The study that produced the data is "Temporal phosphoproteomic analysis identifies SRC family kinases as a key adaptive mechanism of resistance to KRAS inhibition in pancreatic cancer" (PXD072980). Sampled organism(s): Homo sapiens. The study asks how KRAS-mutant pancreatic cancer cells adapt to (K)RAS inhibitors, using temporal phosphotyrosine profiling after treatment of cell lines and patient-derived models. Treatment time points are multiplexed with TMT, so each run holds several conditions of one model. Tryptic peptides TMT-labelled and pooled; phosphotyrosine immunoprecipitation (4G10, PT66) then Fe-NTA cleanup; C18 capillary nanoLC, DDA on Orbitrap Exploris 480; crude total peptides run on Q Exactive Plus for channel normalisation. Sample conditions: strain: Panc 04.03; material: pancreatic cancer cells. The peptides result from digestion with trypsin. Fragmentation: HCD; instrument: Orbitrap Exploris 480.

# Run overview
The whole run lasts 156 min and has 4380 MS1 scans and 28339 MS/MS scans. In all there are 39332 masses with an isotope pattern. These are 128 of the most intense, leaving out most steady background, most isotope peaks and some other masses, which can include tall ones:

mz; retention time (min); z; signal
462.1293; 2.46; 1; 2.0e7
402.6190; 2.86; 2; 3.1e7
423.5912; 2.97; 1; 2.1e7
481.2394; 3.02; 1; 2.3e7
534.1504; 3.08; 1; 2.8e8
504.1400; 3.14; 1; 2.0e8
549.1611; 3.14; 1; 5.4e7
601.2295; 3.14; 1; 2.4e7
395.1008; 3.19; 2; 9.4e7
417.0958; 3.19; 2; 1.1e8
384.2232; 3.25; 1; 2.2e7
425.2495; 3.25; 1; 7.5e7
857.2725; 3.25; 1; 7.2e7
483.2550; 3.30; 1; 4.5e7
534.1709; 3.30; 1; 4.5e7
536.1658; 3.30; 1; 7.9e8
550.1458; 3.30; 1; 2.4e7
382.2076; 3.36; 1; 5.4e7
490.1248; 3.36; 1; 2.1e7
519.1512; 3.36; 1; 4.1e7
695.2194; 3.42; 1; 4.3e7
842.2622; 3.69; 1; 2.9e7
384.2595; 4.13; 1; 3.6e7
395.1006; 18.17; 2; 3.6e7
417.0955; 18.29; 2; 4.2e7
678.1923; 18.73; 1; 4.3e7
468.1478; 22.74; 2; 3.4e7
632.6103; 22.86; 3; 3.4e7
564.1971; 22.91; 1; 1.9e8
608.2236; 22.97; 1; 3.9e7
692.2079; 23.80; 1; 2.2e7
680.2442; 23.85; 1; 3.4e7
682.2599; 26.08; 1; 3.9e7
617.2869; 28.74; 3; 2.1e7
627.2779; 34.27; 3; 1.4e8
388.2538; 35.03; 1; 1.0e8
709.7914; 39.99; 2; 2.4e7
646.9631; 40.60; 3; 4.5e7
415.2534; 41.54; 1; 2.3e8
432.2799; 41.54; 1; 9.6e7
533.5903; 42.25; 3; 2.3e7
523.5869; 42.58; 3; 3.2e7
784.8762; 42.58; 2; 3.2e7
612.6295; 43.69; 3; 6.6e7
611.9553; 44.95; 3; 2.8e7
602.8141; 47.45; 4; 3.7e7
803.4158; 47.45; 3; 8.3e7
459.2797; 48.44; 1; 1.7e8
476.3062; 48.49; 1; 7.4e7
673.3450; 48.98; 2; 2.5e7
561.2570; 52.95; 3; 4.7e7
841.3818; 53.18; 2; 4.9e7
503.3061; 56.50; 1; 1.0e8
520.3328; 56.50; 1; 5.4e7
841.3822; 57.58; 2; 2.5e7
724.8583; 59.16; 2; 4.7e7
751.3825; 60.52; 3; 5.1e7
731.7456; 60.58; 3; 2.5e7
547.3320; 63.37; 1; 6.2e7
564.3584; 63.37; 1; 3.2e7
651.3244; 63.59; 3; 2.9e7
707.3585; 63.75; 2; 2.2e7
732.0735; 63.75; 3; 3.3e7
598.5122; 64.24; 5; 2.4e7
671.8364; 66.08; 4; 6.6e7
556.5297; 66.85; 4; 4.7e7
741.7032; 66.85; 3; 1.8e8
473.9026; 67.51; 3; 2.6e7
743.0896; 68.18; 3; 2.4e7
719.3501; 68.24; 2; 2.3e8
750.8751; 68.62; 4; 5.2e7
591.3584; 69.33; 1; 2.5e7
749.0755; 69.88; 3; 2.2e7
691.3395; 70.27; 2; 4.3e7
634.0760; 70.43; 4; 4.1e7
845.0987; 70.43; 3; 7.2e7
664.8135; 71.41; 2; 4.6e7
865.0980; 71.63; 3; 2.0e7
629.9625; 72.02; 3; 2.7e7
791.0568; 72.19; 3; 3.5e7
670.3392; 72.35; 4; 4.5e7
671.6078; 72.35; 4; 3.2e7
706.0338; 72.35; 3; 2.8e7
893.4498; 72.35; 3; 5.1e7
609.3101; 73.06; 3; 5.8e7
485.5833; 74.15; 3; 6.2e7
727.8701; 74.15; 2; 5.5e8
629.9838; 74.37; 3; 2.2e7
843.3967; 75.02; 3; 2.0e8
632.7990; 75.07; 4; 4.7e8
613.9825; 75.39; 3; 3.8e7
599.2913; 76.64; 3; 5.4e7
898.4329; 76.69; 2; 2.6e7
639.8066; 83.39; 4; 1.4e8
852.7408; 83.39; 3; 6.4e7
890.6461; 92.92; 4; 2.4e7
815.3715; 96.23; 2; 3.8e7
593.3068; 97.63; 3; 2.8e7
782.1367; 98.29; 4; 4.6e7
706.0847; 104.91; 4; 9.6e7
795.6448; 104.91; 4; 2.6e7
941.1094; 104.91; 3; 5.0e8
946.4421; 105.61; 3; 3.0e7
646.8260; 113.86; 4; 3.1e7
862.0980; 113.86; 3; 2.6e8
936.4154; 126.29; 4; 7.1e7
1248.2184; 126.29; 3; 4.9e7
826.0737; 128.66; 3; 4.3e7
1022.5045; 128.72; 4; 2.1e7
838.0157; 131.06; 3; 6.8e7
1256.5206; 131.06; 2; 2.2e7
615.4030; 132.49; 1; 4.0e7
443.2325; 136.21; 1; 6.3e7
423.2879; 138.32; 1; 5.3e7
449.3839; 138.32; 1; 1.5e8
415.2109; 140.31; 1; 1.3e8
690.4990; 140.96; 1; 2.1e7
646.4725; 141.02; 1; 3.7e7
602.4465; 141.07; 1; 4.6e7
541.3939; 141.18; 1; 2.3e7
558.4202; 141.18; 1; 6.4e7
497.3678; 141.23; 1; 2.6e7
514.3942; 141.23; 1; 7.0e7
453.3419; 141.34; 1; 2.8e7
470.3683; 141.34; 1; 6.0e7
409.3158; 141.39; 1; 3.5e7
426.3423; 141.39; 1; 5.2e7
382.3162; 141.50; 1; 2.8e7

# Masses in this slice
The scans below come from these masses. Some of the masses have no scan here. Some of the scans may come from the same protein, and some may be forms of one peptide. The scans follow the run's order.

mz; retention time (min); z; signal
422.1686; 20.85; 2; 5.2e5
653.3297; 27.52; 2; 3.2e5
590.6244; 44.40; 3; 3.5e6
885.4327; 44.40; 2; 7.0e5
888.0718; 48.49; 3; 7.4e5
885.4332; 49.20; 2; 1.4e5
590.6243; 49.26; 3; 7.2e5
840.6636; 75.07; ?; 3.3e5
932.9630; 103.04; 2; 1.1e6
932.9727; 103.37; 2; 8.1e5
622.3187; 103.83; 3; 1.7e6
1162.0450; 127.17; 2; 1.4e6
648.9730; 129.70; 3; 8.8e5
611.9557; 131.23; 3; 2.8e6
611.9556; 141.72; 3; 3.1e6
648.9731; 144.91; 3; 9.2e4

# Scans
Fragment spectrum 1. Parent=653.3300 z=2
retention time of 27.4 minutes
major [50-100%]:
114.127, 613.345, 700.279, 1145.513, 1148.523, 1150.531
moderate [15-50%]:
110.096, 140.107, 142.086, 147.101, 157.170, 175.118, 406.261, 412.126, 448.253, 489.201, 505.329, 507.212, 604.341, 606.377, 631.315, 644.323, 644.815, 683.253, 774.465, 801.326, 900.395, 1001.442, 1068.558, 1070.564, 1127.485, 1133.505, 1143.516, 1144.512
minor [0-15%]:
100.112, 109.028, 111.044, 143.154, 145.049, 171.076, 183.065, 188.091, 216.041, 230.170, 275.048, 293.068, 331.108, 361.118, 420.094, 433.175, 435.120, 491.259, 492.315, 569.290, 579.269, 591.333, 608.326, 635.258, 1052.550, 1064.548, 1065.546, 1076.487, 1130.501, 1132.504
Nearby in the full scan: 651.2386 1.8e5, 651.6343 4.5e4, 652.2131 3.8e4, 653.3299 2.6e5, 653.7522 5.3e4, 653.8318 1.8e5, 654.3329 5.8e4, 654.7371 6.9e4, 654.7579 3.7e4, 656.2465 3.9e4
Ion assignments: y1 +R 175.118; y5 700.279; y6 +T 801.326; y7 +V 900.395; b1 +[TMTpro]-T 406.261; b2 +V 505.329; b3 +T 606.377; b5 +PA 774.465; y5-NH3 683.253; parent-H3PO4^2+ 604.341; parent-H2O^2+ 644.323; parent-NH3^2+ 644.815; internal PAY[Phospho] 412.126; imm. Y(ph) 216.041
Sequence: [TMTpro]-TVTPAY[Phospho]NR (99%)
Protein: Tight junction protein 1 (TJP1, Q07157)

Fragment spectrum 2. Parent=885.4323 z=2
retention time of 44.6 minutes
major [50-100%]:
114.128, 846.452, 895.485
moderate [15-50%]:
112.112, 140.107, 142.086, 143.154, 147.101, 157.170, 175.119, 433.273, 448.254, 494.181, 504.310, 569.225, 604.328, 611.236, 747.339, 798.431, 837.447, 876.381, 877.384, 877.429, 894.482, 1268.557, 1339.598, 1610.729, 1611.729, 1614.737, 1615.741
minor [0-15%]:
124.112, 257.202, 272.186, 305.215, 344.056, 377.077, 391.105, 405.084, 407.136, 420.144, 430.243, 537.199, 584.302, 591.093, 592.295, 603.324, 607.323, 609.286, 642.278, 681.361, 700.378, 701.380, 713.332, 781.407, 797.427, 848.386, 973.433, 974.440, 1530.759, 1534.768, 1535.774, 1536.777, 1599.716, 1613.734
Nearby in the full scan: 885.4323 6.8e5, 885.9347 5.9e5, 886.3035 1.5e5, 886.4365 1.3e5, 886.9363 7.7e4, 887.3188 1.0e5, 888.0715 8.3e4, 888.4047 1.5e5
Ion assignments: y1 +R 175.119; y5 603.324; y6 +P 700.378; y7 +P 797.427; y8 +P 894.482; b1 +[TMTpro]-Q 433.273; b2 +A 504.310; b3 +Y[Phospho] 747.339; b4 +E 876.381; b5 +P 973.433; a4 848.386; cleaved tag 305.215; b5 M+1 974.440
Sequence: [TMTpro]-QAY[Phospho]EPPPPPAYR (99%)
Protein: Thyroid receptor-interacting protein 6 (TRIP6, Q15654)

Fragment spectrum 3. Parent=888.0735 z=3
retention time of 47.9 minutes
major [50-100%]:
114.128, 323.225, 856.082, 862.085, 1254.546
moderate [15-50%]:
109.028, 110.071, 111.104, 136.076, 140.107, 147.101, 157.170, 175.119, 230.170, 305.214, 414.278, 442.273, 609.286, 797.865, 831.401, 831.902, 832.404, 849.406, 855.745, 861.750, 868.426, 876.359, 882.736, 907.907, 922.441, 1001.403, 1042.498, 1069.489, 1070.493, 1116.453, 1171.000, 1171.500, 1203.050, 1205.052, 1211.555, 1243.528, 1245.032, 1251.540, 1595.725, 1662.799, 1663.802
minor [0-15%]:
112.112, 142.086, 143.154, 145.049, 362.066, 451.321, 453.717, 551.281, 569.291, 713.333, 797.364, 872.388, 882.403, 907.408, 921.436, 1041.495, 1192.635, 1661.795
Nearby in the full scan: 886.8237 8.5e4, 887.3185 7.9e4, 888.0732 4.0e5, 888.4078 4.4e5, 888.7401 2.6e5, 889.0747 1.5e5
Ion assignments: y1 +K[TMTpro] 451.321; y10 1661.795; y10^2+ 831.401; b5 1001.403; parent-NH3^3+ 882.403; imm. H 110.071; imm. Y 136.076; cleaved tag 305.214; y10^2+ M+1 831.902; y10^2+ M+2 832.404; y10 M+1 1662.799; y10 M+2 1663.802
Sequence: [TMTpro]-SNHY[Phospho]DPEEDEEYYRK[TMTpro] (60%); or none of these (40%)
Protein: Tight junction protein 1 (TJP1, Q07157), if the peptide is right

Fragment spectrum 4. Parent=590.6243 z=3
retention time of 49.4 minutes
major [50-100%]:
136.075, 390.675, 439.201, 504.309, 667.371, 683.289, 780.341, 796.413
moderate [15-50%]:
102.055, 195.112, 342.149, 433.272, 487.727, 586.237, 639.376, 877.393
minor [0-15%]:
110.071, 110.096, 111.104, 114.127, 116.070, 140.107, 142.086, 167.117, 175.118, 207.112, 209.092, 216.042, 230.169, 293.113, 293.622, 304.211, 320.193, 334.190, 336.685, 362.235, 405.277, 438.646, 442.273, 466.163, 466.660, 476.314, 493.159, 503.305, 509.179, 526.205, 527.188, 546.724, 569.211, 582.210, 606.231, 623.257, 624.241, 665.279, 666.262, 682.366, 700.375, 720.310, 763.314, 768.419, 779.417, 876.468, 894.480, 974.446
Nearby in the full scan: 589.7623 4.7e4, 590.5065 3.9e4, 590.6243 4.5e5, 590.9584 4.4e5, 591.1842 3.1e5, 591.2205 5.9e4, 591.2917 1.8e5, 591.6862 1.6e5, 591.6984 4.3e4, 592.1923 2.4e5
The same neutral mass as scan 2, at another charge, but 5 min later. A modification may sit on another residue here, which would move the fragments between the two sites. Recurring here: scan 2's b1, b2 and y1.
Ion assignments: y1 +R 175.118; y4 +PAY[Phospho] 586.237; y4^2+ 293.622; y5 +P 683.289; y5^2+ 342.149; y6 +P 780.341; y6^2+ 390.675; y7 +P 877.393; y7^2+ 439.201; y8 +P 974.446; y8^2+ 487.727; b1 +[TMTpro]-Q 433.272; b2 +A 504.309; b3 +Y 667.371; b4 +E 796.413; y4-NH3 569.211; y5-NH3 666.262; y6-NH3 763.314; a1 405.277; a2 476.314; a3 639.376; a4 768.419; internal PP-CO 167.117; internal PP 195.112; internal YE 293.113; internal PPAY[Phospho] 509.179; internal PPPAY[Phospho] 606.231; imm. E 102.055; imm. Y 136.075; imm. Y(ph) 216.042
Sequence: [TMTpro]-QAYEPPPPPAY[Phospho]R (99%)
Protein: Thyroid receptor-interacting protein 6 (TRIP6, Q15654)

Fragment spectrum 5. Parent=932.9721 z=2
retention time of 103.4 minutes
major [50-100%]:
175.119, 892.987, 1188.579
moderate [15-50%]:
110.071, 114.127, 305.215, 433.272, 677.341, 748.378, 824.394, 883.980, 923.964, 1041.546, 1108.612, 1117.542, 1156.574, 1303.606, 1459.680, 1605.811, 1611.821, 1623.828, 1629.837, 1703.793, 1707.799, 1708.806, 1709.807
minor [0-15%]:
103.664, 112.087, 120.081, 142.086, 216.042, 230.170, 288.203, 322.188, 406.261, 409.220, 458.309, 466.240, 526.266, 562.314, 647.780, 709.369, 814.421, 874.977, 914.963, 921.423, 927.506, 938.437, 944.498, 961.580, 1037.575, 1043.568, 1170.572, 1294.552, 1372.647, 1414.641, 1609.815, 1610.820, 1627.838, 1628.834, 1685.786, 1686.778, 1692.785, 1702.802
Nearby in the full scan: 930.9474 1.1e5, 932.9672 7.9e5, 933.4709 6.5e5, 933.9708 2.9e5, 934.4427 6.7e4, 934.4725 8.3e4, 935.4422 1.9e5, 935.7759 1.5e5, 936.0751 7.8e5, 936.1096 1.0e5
Ion assignments: y1 +R 175.119; y2 +L 288.203; y4 +AV 458.309; y6 +Y[Phospho]L 814.421; y7 +L 927.506; y8 +N 1041.546; y9 +D 1156.574; y11 +SE 1372.647; y12 +S 1459.680; b1 +[TMTpro]-T 406.261; b4 +SSE 709.369; b5 +D 824.394; b6 +N 938.437; b8 +LY[Phospho] 1294.552; b3-H2O 562.314; parent-H3PO4^2+ 883.980; parent-H2O^2+ 923.964; imm. R-NH3 112.087; imm. Y(ph) 216.042; cleaved tag 305.215
Sequence: [TMTpro]-TSSEDNLY[Phospho]LAVLR (99%)
Protein: Isoform 4 of Plectin (PLEC, Q15149-4)

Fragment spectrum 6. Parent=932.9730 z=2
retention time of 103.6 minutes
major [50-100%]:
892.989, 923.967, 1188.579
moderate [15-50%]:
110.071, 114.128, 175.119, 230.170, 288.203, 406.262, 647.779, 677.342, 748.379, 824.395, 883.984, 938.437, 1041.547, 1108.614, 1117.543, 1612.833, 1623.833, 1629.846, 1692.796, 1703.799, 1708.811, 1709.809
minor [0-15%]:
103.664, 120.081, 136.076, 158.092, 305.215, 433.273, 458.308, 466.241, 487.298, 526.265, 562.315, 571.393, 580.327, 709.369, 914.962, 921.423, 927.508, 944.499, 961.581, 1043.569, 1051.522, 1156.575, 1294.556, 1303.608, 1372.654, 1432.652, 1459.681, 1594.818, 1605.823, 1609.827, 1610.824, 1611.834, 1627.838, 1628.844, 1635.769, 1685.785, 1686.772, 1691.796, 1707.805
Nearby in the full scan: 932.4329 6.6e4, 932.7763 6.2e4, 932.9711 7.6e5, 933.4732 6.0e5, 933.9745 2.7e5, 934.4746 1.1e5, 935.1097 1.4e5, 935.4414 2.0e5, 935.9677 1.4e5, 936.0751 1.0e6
Same precursor as scan 5 and at about the same time. The peaks in common include scan 5's y1, y2, y4, y7, y8, y9, y11 and y12.
Ion assignments: y1 +R 175.119; y2 +L 288.203; y4 +AV 458.308; y5 +L 571.393; y7 +LY[Phospho] 927.508; y8 +N 1041.547; y9 +D 1156.575; y11 +SE 1372.654; y12 +S 1459.681; b1 +[TMTpro]-T 406.262; b3 +SS 580.327; b4 +E 709.369; b5 +D 824.395; b6 +N 938.437; b7 +L 1051.522; b8 +Y[Phospho] 1294.556; y1-NH3 158.092; b3-H2O 562.315; parent-H3PO4^2+ 883.984; parent-H2O^2+ 923.967; imm. Y 136.076; cleaved tag 305.215
Sequence: [TMTpro]-TSSEDNLY[Phospho]LAVLR (99%)
Protein: Isoform 4 of Plectin (PLEC, Q15149-4)

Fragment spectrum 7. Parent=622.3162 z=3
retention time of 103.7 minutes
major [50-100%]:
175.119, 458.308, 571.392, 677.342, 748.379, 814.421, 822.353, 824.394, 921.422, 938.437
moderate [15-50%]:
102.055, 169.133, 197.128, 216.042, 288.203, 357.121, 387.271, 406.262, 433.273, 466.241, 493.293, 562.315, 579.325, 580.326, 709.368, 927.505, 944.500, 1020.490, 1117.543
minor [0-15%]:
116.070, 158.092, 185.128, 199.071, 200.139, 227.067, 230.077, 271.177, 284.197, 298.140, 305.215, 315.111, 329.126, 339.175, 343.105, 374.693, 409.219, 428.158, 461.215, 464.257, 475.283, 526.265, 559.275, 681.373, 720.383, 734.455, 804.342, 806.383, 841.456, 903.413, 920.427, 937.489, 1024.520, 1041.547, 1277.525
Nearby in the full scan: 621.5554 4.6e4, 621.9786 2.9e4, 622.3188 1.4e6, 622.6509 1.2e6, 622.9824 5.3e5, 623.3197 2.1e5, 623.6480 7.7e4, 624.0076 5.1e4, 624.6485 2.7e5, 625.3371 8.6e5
The same neutral mass as scan 5, at another charge and at about the same time. Recurring here: scan 5's b5, b6, y1, y2, y4, y6, y7 and y8.
Ion assignments: y1 +R 175.119; y2 +L 288.203; y3 +V 387.271; y4 +A 458.308; y5 +L 571.392; y6 +Y[Phospho] 814.421; y7 +L 927.505; y7^2+ 464.257; y8 +N 1041.547; b1 +[TMTpro]-T 406.262; b2 +S 493.293; b3 +S 580.326; b4 +E 709.368; b5 +D 824.394; b6 +N 938.437; y1-NH3 158.092; y2-NH3 271.177; y8-NH3 1024.520; b2-H2O 475.283; b3-H2O 562.315; b5-H2O 806.383; b6-H2O 920.427; b8-NH3 1277.525; a4 681.373; internal LA 185.128; internal DN 230.077; internal LAV 284.197; internal LY[Phospho]-CO 329.126; internal LY[Phospho] 357.121; internal Y[Phospho]LA 428.158; imm. E 102.055; imm. Y(ph) 216.042; cleaved tag 305.215
Sequence: [TMTpro]-TSSEDNLY[Phospho]LAVLR (99%)
Protein: Isoform 4 of Plectin (PLEC, Q15149-4)

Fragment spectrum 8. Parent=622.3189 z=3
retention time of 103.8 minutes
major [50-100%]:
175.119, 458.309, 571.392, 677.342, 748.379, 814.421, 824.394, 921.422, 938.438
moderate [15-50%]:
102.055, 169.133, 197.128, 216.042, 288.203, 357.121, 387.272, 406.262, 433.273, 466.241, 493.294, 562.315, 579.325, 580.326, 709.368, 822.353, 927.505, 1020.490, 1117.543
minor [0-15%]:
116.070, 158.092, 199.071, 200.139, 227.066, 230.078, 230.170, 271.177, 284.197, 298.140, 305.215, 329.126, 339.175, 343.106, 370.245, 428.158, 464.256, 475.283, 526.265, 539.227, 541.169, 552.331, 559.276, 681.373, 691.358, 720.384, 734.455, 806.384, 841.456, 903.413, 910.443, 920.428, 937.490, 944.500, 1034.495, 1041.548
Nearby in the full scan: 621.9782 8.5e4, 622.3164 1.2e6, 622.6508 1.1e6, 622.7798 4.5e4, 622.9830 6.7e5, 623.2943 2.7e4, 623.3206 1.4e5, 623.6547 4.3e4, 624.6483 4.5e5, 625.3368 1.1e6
Same neutral mass as scan 6, at another charge and at about the same time. Shared peaks include that scan's b5, b6, y1, y2, y4, y5, y7 and y8.
Ion assignments: y1 +R 175.119; y2 +L 288.203; y3 +V 387.272; y4 +A 458.309; y5 +L 571.392; y6 +Y[Phospho] 814.421; y7 +L 927.505; y7^2+ 464.256; y8 +N 1041.548; b1 +[TMTpro]-T 406.262; b2 +S 493.294; b3 +S 580.326; b4 +E 709.368; b5 +D 824.394; b6 +N 938.438; y1-NH3 158.092; y2-NH3 271.177; y3-NH3 370.245; b2-H2O 475.283; b3-H2O 562.315; b4-H2O 691.358; b5-H2O 806.384; b6-H2O 920.428; b7-NH3 1034.495; a3 552.331; a4 681.373; a6 910.443; internal DN 230.078; internal LAV 284.197; internal LY[Phospho]-CO 329.126; internal LY[Phospho] 357.121; internal Y[Phospho]LA 428.158; imm. E 102.055; imm. Y(ph) 216.042; cleaved tag 305.215
Sequence: [TMTpro]-TSSEDNLY[Phospho]LAVLR (99%)
Protein: Isoform 4 of Plectin (PLEC, Q15149-4)

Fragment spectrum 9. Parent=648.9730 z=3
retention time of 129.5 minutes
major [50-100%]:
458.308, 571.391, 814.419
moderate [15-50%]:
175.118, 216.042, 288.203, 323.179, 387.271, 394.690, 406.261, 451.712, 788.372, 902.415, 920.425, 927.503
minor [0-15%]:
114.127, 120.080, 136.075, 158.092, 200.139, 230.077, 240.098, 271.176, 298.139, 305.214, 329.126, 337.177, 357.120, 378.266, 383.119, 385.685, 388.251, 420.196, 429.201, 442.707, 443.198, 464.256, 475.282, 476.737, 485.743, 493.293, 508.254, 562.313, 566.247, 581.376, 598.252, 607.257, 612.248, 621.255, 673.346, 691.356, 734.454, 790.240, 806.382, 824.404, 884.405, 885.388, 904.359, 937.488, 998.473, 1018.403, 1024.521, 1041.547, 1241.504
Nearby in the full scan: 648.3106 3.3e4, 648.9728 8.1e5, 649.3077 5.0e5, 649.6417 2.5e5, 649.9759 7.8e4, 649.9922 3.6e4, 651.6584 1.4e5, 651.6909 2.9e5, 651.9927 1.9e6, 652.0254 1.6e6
Compared with scan 8, the neutral mass is about 79.96 Da heavier. The peaks in common include that scan's y2, y3, y4, y5, y6, y7, y7^2+ and y8. Moved by the same mass: that scan's b5 to 904.359, b6 to 1018.403.
Ion assignments: y1 +R 175.118; y2 +L 288.203; y3 +V 387.271; y4 +A 458.308; y5 +L 571.391; y6 +Y[Phospho] 814.419; y7 +L 927.503; y7^2+ 464.256; y8 +N 1041.547; b1 +[TMTpro]-T 406.261; b2 +S 493.293; b5 +S[Phospho]ED 904.359; b6 +N 1018.403; y1-NH3 158.092; y2-NH3 271.176; y8-NH3 1024.521; b2-H2O 475.282; b3-H3PO4 562.313; b4-H3PO4 691.356; b5-H3PO4 806.382; b6-H3PO4 920.425; a1 378.266; internal DN 230.077; internal LY[Phospho]-CO 329.126; internal LY[Phospho] 357.120; imm. Y 136.075; imm. Y(ph) 216.042; cleaved tag 305.214
Sequence: [TMTpro]-TSS[Phospho]EDNLY[Phospho]LAVLR (95%)
Protein: Isoform 4 of Plectin (PLEC, Q15149-4)

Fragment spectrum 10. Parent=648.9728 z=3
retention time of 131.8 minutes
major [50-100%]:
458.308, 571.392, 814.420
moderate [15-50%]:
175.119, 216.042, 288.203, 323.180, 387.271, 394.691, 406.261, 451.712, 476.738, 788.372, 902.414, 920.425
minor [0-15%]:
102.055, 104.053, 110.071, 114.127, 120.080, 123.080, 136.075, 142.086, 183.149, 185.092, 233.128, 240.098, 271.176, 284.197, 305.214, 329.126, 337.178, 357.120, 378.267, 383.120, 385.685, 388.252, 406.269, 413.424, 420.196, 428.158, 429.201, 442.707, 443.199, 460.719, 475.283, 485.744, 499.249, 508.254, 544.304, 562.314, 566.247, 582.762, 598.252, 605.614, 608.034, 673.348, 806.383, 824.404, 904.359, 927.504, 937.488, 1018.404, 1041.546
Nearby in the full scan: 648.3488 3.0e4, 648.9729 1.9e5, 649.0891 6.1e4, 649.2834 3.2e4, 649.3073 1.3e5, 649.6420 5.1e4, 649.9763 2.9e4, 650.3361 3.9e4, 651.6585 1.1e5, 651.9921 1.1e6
Ion assignments: y1 +R 175.119; y2 +L 288.203; y3 +V 387.271; y4 +A 458.308; y5 +L 571.392; y6 +Y[Phospho] 814.420; y7 +L 927.504; y8 +N 1041.546; b1 +[TMTpro]-T 406.261; b5 904.359; b6 +N 1018.404; y2-NH3 271.176; b2-H2O 475.283; b3-H3PO4 562.314; b5-H3PO4 806.383; b6-H3PO4 920.425; a1 378.267; internal LAV 284.197; internal LY[Phospho]-CO 329.126; internal LY[Phospho] 357.120; internal Y[Phospho]LA 428.158; imm. E 102.055; imm. Y 136.075; imm. Y(ph) 216.042; cleaved tag 305.214
Sequence: [TMTpro]-TSS[Phospho]EDNLY[Phospho]LAVLR (45%); or [TMTpro]-TS[Phospho]SEDNLY[Phospho]LAVLR (45%); or [TMTpro]-T[Phospho]SSEDNLY[Phospho]LAVLR (5%)
Protein: Isoform 4 of Plectin (PLEC, Q15149-4)

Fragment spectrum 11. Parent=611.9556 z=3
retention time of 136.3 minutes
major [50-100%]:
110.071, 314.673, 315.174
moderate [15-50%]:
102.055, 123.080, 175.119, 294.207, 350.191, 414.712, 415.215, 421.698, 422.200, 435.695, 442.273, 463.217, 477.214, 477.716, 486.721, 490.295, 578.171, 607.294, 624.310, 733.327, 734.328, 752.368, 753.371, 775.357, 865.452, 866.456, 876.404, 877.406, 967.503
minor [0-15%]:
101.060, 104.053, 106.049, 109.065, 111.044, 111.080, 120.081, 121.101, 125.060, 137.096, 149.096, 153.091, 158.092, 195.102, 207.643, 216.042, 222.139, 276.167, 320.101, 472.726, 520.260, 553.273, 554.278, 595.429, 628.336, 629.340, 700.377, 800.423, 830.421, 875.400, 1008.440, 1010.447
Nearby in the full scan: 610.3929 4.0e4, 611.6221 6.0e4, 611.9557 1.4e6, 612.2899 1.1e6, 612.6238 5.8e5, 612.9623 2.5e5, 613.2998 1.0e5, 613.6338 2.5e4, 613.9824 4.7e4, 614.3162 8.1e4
Ion assignments: y1 +R 175.119; y2 +T 276.167; y7 875.400; b1 +[TMTpro]-H 442.273; b3 +AD 628.336; b3^2+ 314.673; b4^2+ +A 350.191; b5^2+ +E 414.712; y1-NH3 158.092; imm. E 102.055; imm. M 104.053; imm. H 110.071; imm. Y(ph) 216.042
Sequence: [TMTpro]-HADAEMTGY[Phospho]VVTR (98%)
Protein: Mitogen-activated protein kinase 13 (MAPK13, O15264)

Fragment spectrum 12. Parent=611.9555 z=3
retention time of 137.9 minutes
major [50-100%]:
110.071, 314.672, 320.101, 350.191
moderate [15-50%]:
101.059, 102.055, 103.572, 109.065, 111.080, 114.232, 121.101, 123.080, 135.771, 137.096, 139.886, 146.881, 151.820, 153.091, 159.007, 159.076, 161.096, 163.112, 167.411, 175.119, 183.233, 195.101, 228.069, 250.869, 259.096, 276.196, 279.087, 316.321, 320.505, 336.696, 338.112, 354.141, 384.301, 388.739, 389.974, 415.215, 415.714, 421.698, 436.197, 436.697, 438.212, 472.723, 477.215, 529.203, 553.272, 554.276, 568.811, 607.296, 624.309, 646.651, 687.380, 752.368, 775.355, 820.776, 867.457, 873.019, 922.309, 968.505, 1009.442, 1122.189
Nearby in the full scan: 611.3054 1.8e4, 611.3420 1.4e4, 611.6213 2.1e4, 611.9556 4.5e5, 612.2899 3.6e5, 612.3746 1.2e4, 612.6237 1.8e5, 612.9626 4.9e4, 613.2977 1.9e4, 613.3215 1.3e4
Same precursor as scan 11, but 2 min later. The peaks in common include that scan's b3^2+, b4^2+ and y1.
Ion assignments: y1 +R 175.119; y7^2+ 438.212; b3^2+ +[TMTpro]-HAD 314.672; b4^2+ +A 350.191; imm. E 102.055; imm. H 110.071
Sequence: [TMTpro]-HADAEMTGY[Phospho]VVTR (85%); or none of these (15%)
Protein: Mitogen-activated protein kinase 13 (MAPK13, O15264)

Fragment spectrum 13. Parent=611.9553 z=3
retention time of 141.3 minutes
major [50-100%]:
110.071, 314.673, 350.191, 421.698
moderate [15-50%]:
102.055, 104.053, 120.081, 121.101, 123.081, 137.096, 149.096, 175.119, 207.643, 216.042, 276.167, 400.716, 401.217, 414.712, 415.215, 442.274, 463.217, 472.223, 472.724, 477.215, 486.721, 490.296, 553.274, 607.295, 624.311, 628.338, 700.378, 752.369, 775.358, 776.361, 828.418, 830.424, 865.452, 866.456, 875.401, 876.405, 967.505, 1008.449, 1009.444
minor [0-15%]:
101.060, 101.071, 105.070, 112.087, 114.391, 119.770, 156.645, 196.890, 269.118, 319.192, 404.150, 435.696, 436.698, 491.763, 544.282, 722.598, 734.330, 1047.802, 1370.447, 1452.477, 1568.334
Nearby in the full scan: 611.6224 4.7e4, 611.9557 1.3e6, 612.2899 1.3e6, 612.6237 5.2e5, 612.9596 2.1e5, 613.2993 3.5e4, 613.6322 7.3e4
The same precursor as scan 12, but 3 min later. Recurring here: that scan's b3^2+, b4^2+ and y1.
Ion assignments: y1 +R 175.119; y2 +T 276.167; y7 875.401; b1 +[TMTpro]-H 442.274; b3 +AD 628.338; b3^2+ 314.673; b4^2+ +A 350.191; b5 +E 828.418; b5^2+ 414.712; imm. E 102.055; imm. M 104.053; imm. H 110.071; imm. R-NH3 112.087; imm. Y(ph) 216.042
Sequence: [TMTpro]-HADAEMTGY[Phospho]VVTR (99%)
Protein: Mitogen-activated protein kinase 13 (MAPK13, O15264)

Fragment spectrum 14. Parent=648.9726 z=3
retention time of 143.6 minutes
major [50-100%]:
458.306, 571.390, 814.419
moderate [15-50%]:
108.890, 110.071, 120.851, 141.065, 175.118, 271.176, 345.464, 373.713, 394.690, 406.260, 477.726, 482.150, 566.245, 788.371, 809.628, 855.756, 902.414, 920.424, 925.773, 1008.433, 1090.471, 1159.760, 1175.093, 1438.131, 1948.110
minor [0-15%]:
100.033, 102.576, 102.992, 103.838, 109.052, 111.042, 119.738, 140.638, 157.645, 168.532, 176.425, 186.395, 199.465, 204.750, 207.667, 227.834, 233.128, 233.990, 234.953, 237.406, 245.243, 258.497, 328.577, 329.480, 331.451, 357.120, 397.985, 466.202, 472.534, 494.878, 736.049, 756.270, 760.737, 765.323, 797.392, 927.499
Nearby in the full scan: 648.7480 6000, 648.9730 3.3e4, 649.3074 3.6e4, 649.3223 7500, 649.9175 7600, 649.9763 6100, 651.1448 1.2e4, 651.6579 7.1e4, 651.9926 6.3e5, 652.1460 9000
The same precursor as scan 9, but 14 min later. A modification may sit on another residue here, which would move the fragments between the two sites. Shared peaks include scan 9's b1, y1, y4, y5, y6 and y7.
Ion assignments: y1 +R 175.118; y4 +AVL 458.306; y5 +L 571.390; y6 +Y[Phospho] 814.419; y7 +L 927.499; b1 +[TMTpro]-T 406.260; y2-NH3 271.176; y6-NH3 797.392; b6-H3PO4 920.424
Sequence: [TMTpro]-TS[Phospho]SEDNLY[Phospho]LAVLR (55%); or [TMTpro]-TSS[Phospho]EDNLY[Phospho]LAVLR (40%)
Protein: Isoform 4 of Plectin (PLEC, Q15149-4)

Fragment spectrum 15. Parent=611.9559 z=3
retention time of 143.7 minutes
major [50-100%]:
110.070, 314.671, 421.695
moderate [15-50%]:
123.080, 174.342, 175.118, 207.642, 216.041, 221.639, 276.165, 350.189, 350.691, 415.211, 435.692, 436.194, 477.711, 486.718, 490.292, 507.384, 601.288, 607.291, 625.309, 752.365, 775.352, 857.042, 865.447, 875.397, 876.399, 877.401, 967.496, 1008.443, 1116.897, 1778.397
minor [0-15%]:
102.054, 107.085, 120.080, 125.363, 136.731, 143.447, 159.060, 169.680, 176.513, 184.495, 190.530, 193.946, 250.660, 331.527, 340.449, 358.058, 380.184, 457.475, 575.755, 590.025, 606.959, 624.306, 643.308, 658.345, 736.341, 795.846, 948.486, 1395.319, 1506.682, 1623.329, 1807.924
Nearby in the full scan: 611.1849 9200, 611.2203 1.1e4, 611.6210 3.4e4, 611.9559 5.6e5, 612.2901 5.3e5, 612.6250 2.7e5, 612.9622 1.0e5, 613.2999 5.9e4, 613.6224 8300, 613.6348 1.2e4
The same precursor as scan 11, but 7 min later. Shared peaks include that scan's b3^2+, b4^2+, y1, y2 and y7.
Ion assignments: y1 +R 175.118; y2 +T 276.165; y7 875.397; b1^2+ +[TMTpro]-H 221.639; b3^2+ +AD 314.671; b4^2+ +A 350.189; imm. E 102.054; imm. H 110.070; imm. Y(ph) 216.041
Sequence: [TMTpro]-HADAEMTGY[Phospho]VVTR (95%)
Protein: Mitogen-activated protein kinase 13 (MAPK13, O15264)

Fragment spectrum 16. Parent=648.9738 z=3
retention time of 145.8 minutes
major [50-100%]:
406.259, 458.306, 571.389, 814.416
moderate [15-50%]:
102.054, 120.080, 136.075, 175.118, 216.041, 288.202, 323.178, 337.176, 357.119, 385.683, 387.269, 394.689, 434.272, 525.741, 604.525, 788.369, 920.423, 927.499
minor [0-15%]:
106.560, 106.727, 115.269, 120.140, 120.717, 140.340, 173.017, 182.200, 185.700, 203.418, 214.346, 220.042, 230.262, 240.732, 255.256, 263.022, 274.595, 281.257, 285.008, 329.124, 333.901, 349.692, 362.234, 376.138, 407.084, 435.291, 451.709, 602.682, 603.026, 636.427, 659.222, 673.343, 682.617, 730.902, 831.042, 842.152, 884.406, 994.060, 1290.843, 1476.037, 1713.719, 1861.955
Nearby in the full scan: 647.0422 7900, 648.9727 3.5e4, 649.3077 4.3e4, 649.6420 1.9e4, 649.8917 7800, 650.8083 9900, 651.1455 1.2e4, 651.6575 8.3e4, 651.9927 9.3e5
The same precursor as scan 9, but 16 min later. Recurring here: that scan's b1, y1, y2, y3, y4, y5, y6 and y7.
Ion assignments: y1 +R 175.118; y2 +L 288.202; y3 +V 387.269; y4 +A 458.306; y5 +L 571.389; y6 +Y[Phospho] 814.416; y7 +L 927.499; b1 +[TMTpro]-T 406.259; b6-H3PO4 920.423; imm. E 102.054; imm. Y 136.075; imm. Y(ph) 216.041
Sequence: [TMTpro]-TSS[Phospho]EDNLY[Phospho]LAVLR (55%); or [TMTpro]-TS[Phospho]SEDNLY[Phospho]LAVLR (40%)
Protein: Isoform 4 of Plectin (PLEC, Q15149-4)

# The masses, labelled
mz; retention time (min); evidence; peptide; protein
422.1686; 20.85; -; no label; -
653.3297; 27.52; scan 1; [TMTpro]-TVTPAY[Phospho]NR; TJP1
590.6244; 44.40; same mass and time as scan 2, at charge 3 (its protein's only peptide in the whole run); [TMTpro]-QAY[Phospho]EPPPPPAYR; TRIP6 (rests on one peptide)
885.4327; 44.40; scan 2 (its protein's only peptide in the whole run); [TMTpro]-QAY[Phospho]EPPPPPAYR; TRIP6 (rests on one peptide)
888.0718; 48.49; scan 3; [TMTpro]-SNHY[Phospho]DPEEDEEYYRK[TMTpro] (uncertain); TJP1, if the peptide is right
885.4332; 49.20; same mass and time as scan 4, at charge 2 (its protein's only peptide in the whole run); [TMTpro]-QAYEPPPPPAY[Phospho]R; TRIP6 (rests on one peptide)
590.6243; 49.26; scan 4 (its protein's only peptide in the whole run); [TMTpro]-QAYEPPPPPAY[Phospho]R; TRIP6 (rests on one peptide)
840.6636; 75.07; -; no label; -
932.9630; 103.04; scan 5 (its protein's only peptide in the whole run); [TMTpro]-TSSEDNLY[Phospho]LAVLR; PLEC (rests on one peptide)
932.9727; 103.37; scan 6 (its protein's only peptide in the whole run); [TMTpro]-TSSEDNLY[Phospho]LAVLR; PLEC (rests on one peptide)
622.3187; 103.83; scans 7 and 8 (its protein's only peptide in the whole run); [TMTpro]-TSSEDNLY[Phospho]LAVLR; PLEC (rests on one peptide)
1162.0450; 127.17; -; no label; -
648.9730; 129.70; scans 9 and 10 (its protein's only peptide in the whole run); [TMTpro]-TSS[Phospho]EDNLY[Phospho]LAVLR; PLEC (rests on one peptide)
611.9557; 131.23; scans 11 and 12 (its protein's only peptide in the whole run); [TMTpro]-HADAEMTGY[Phospho]VVTR; MAPK13 (rests on one peptide)
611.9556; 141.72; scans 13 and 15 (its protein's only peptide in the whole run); [TMTpro]-HADAEMTGY[Phospho]VVTR; MAPK13 (rests on one peptide)
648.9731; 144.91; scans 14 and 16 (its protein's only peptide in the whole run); [TMTpro]-TSS[Phospho]EDNLY[Phospho]LAVLR (site uncertain); PLEC (rests on one peptide)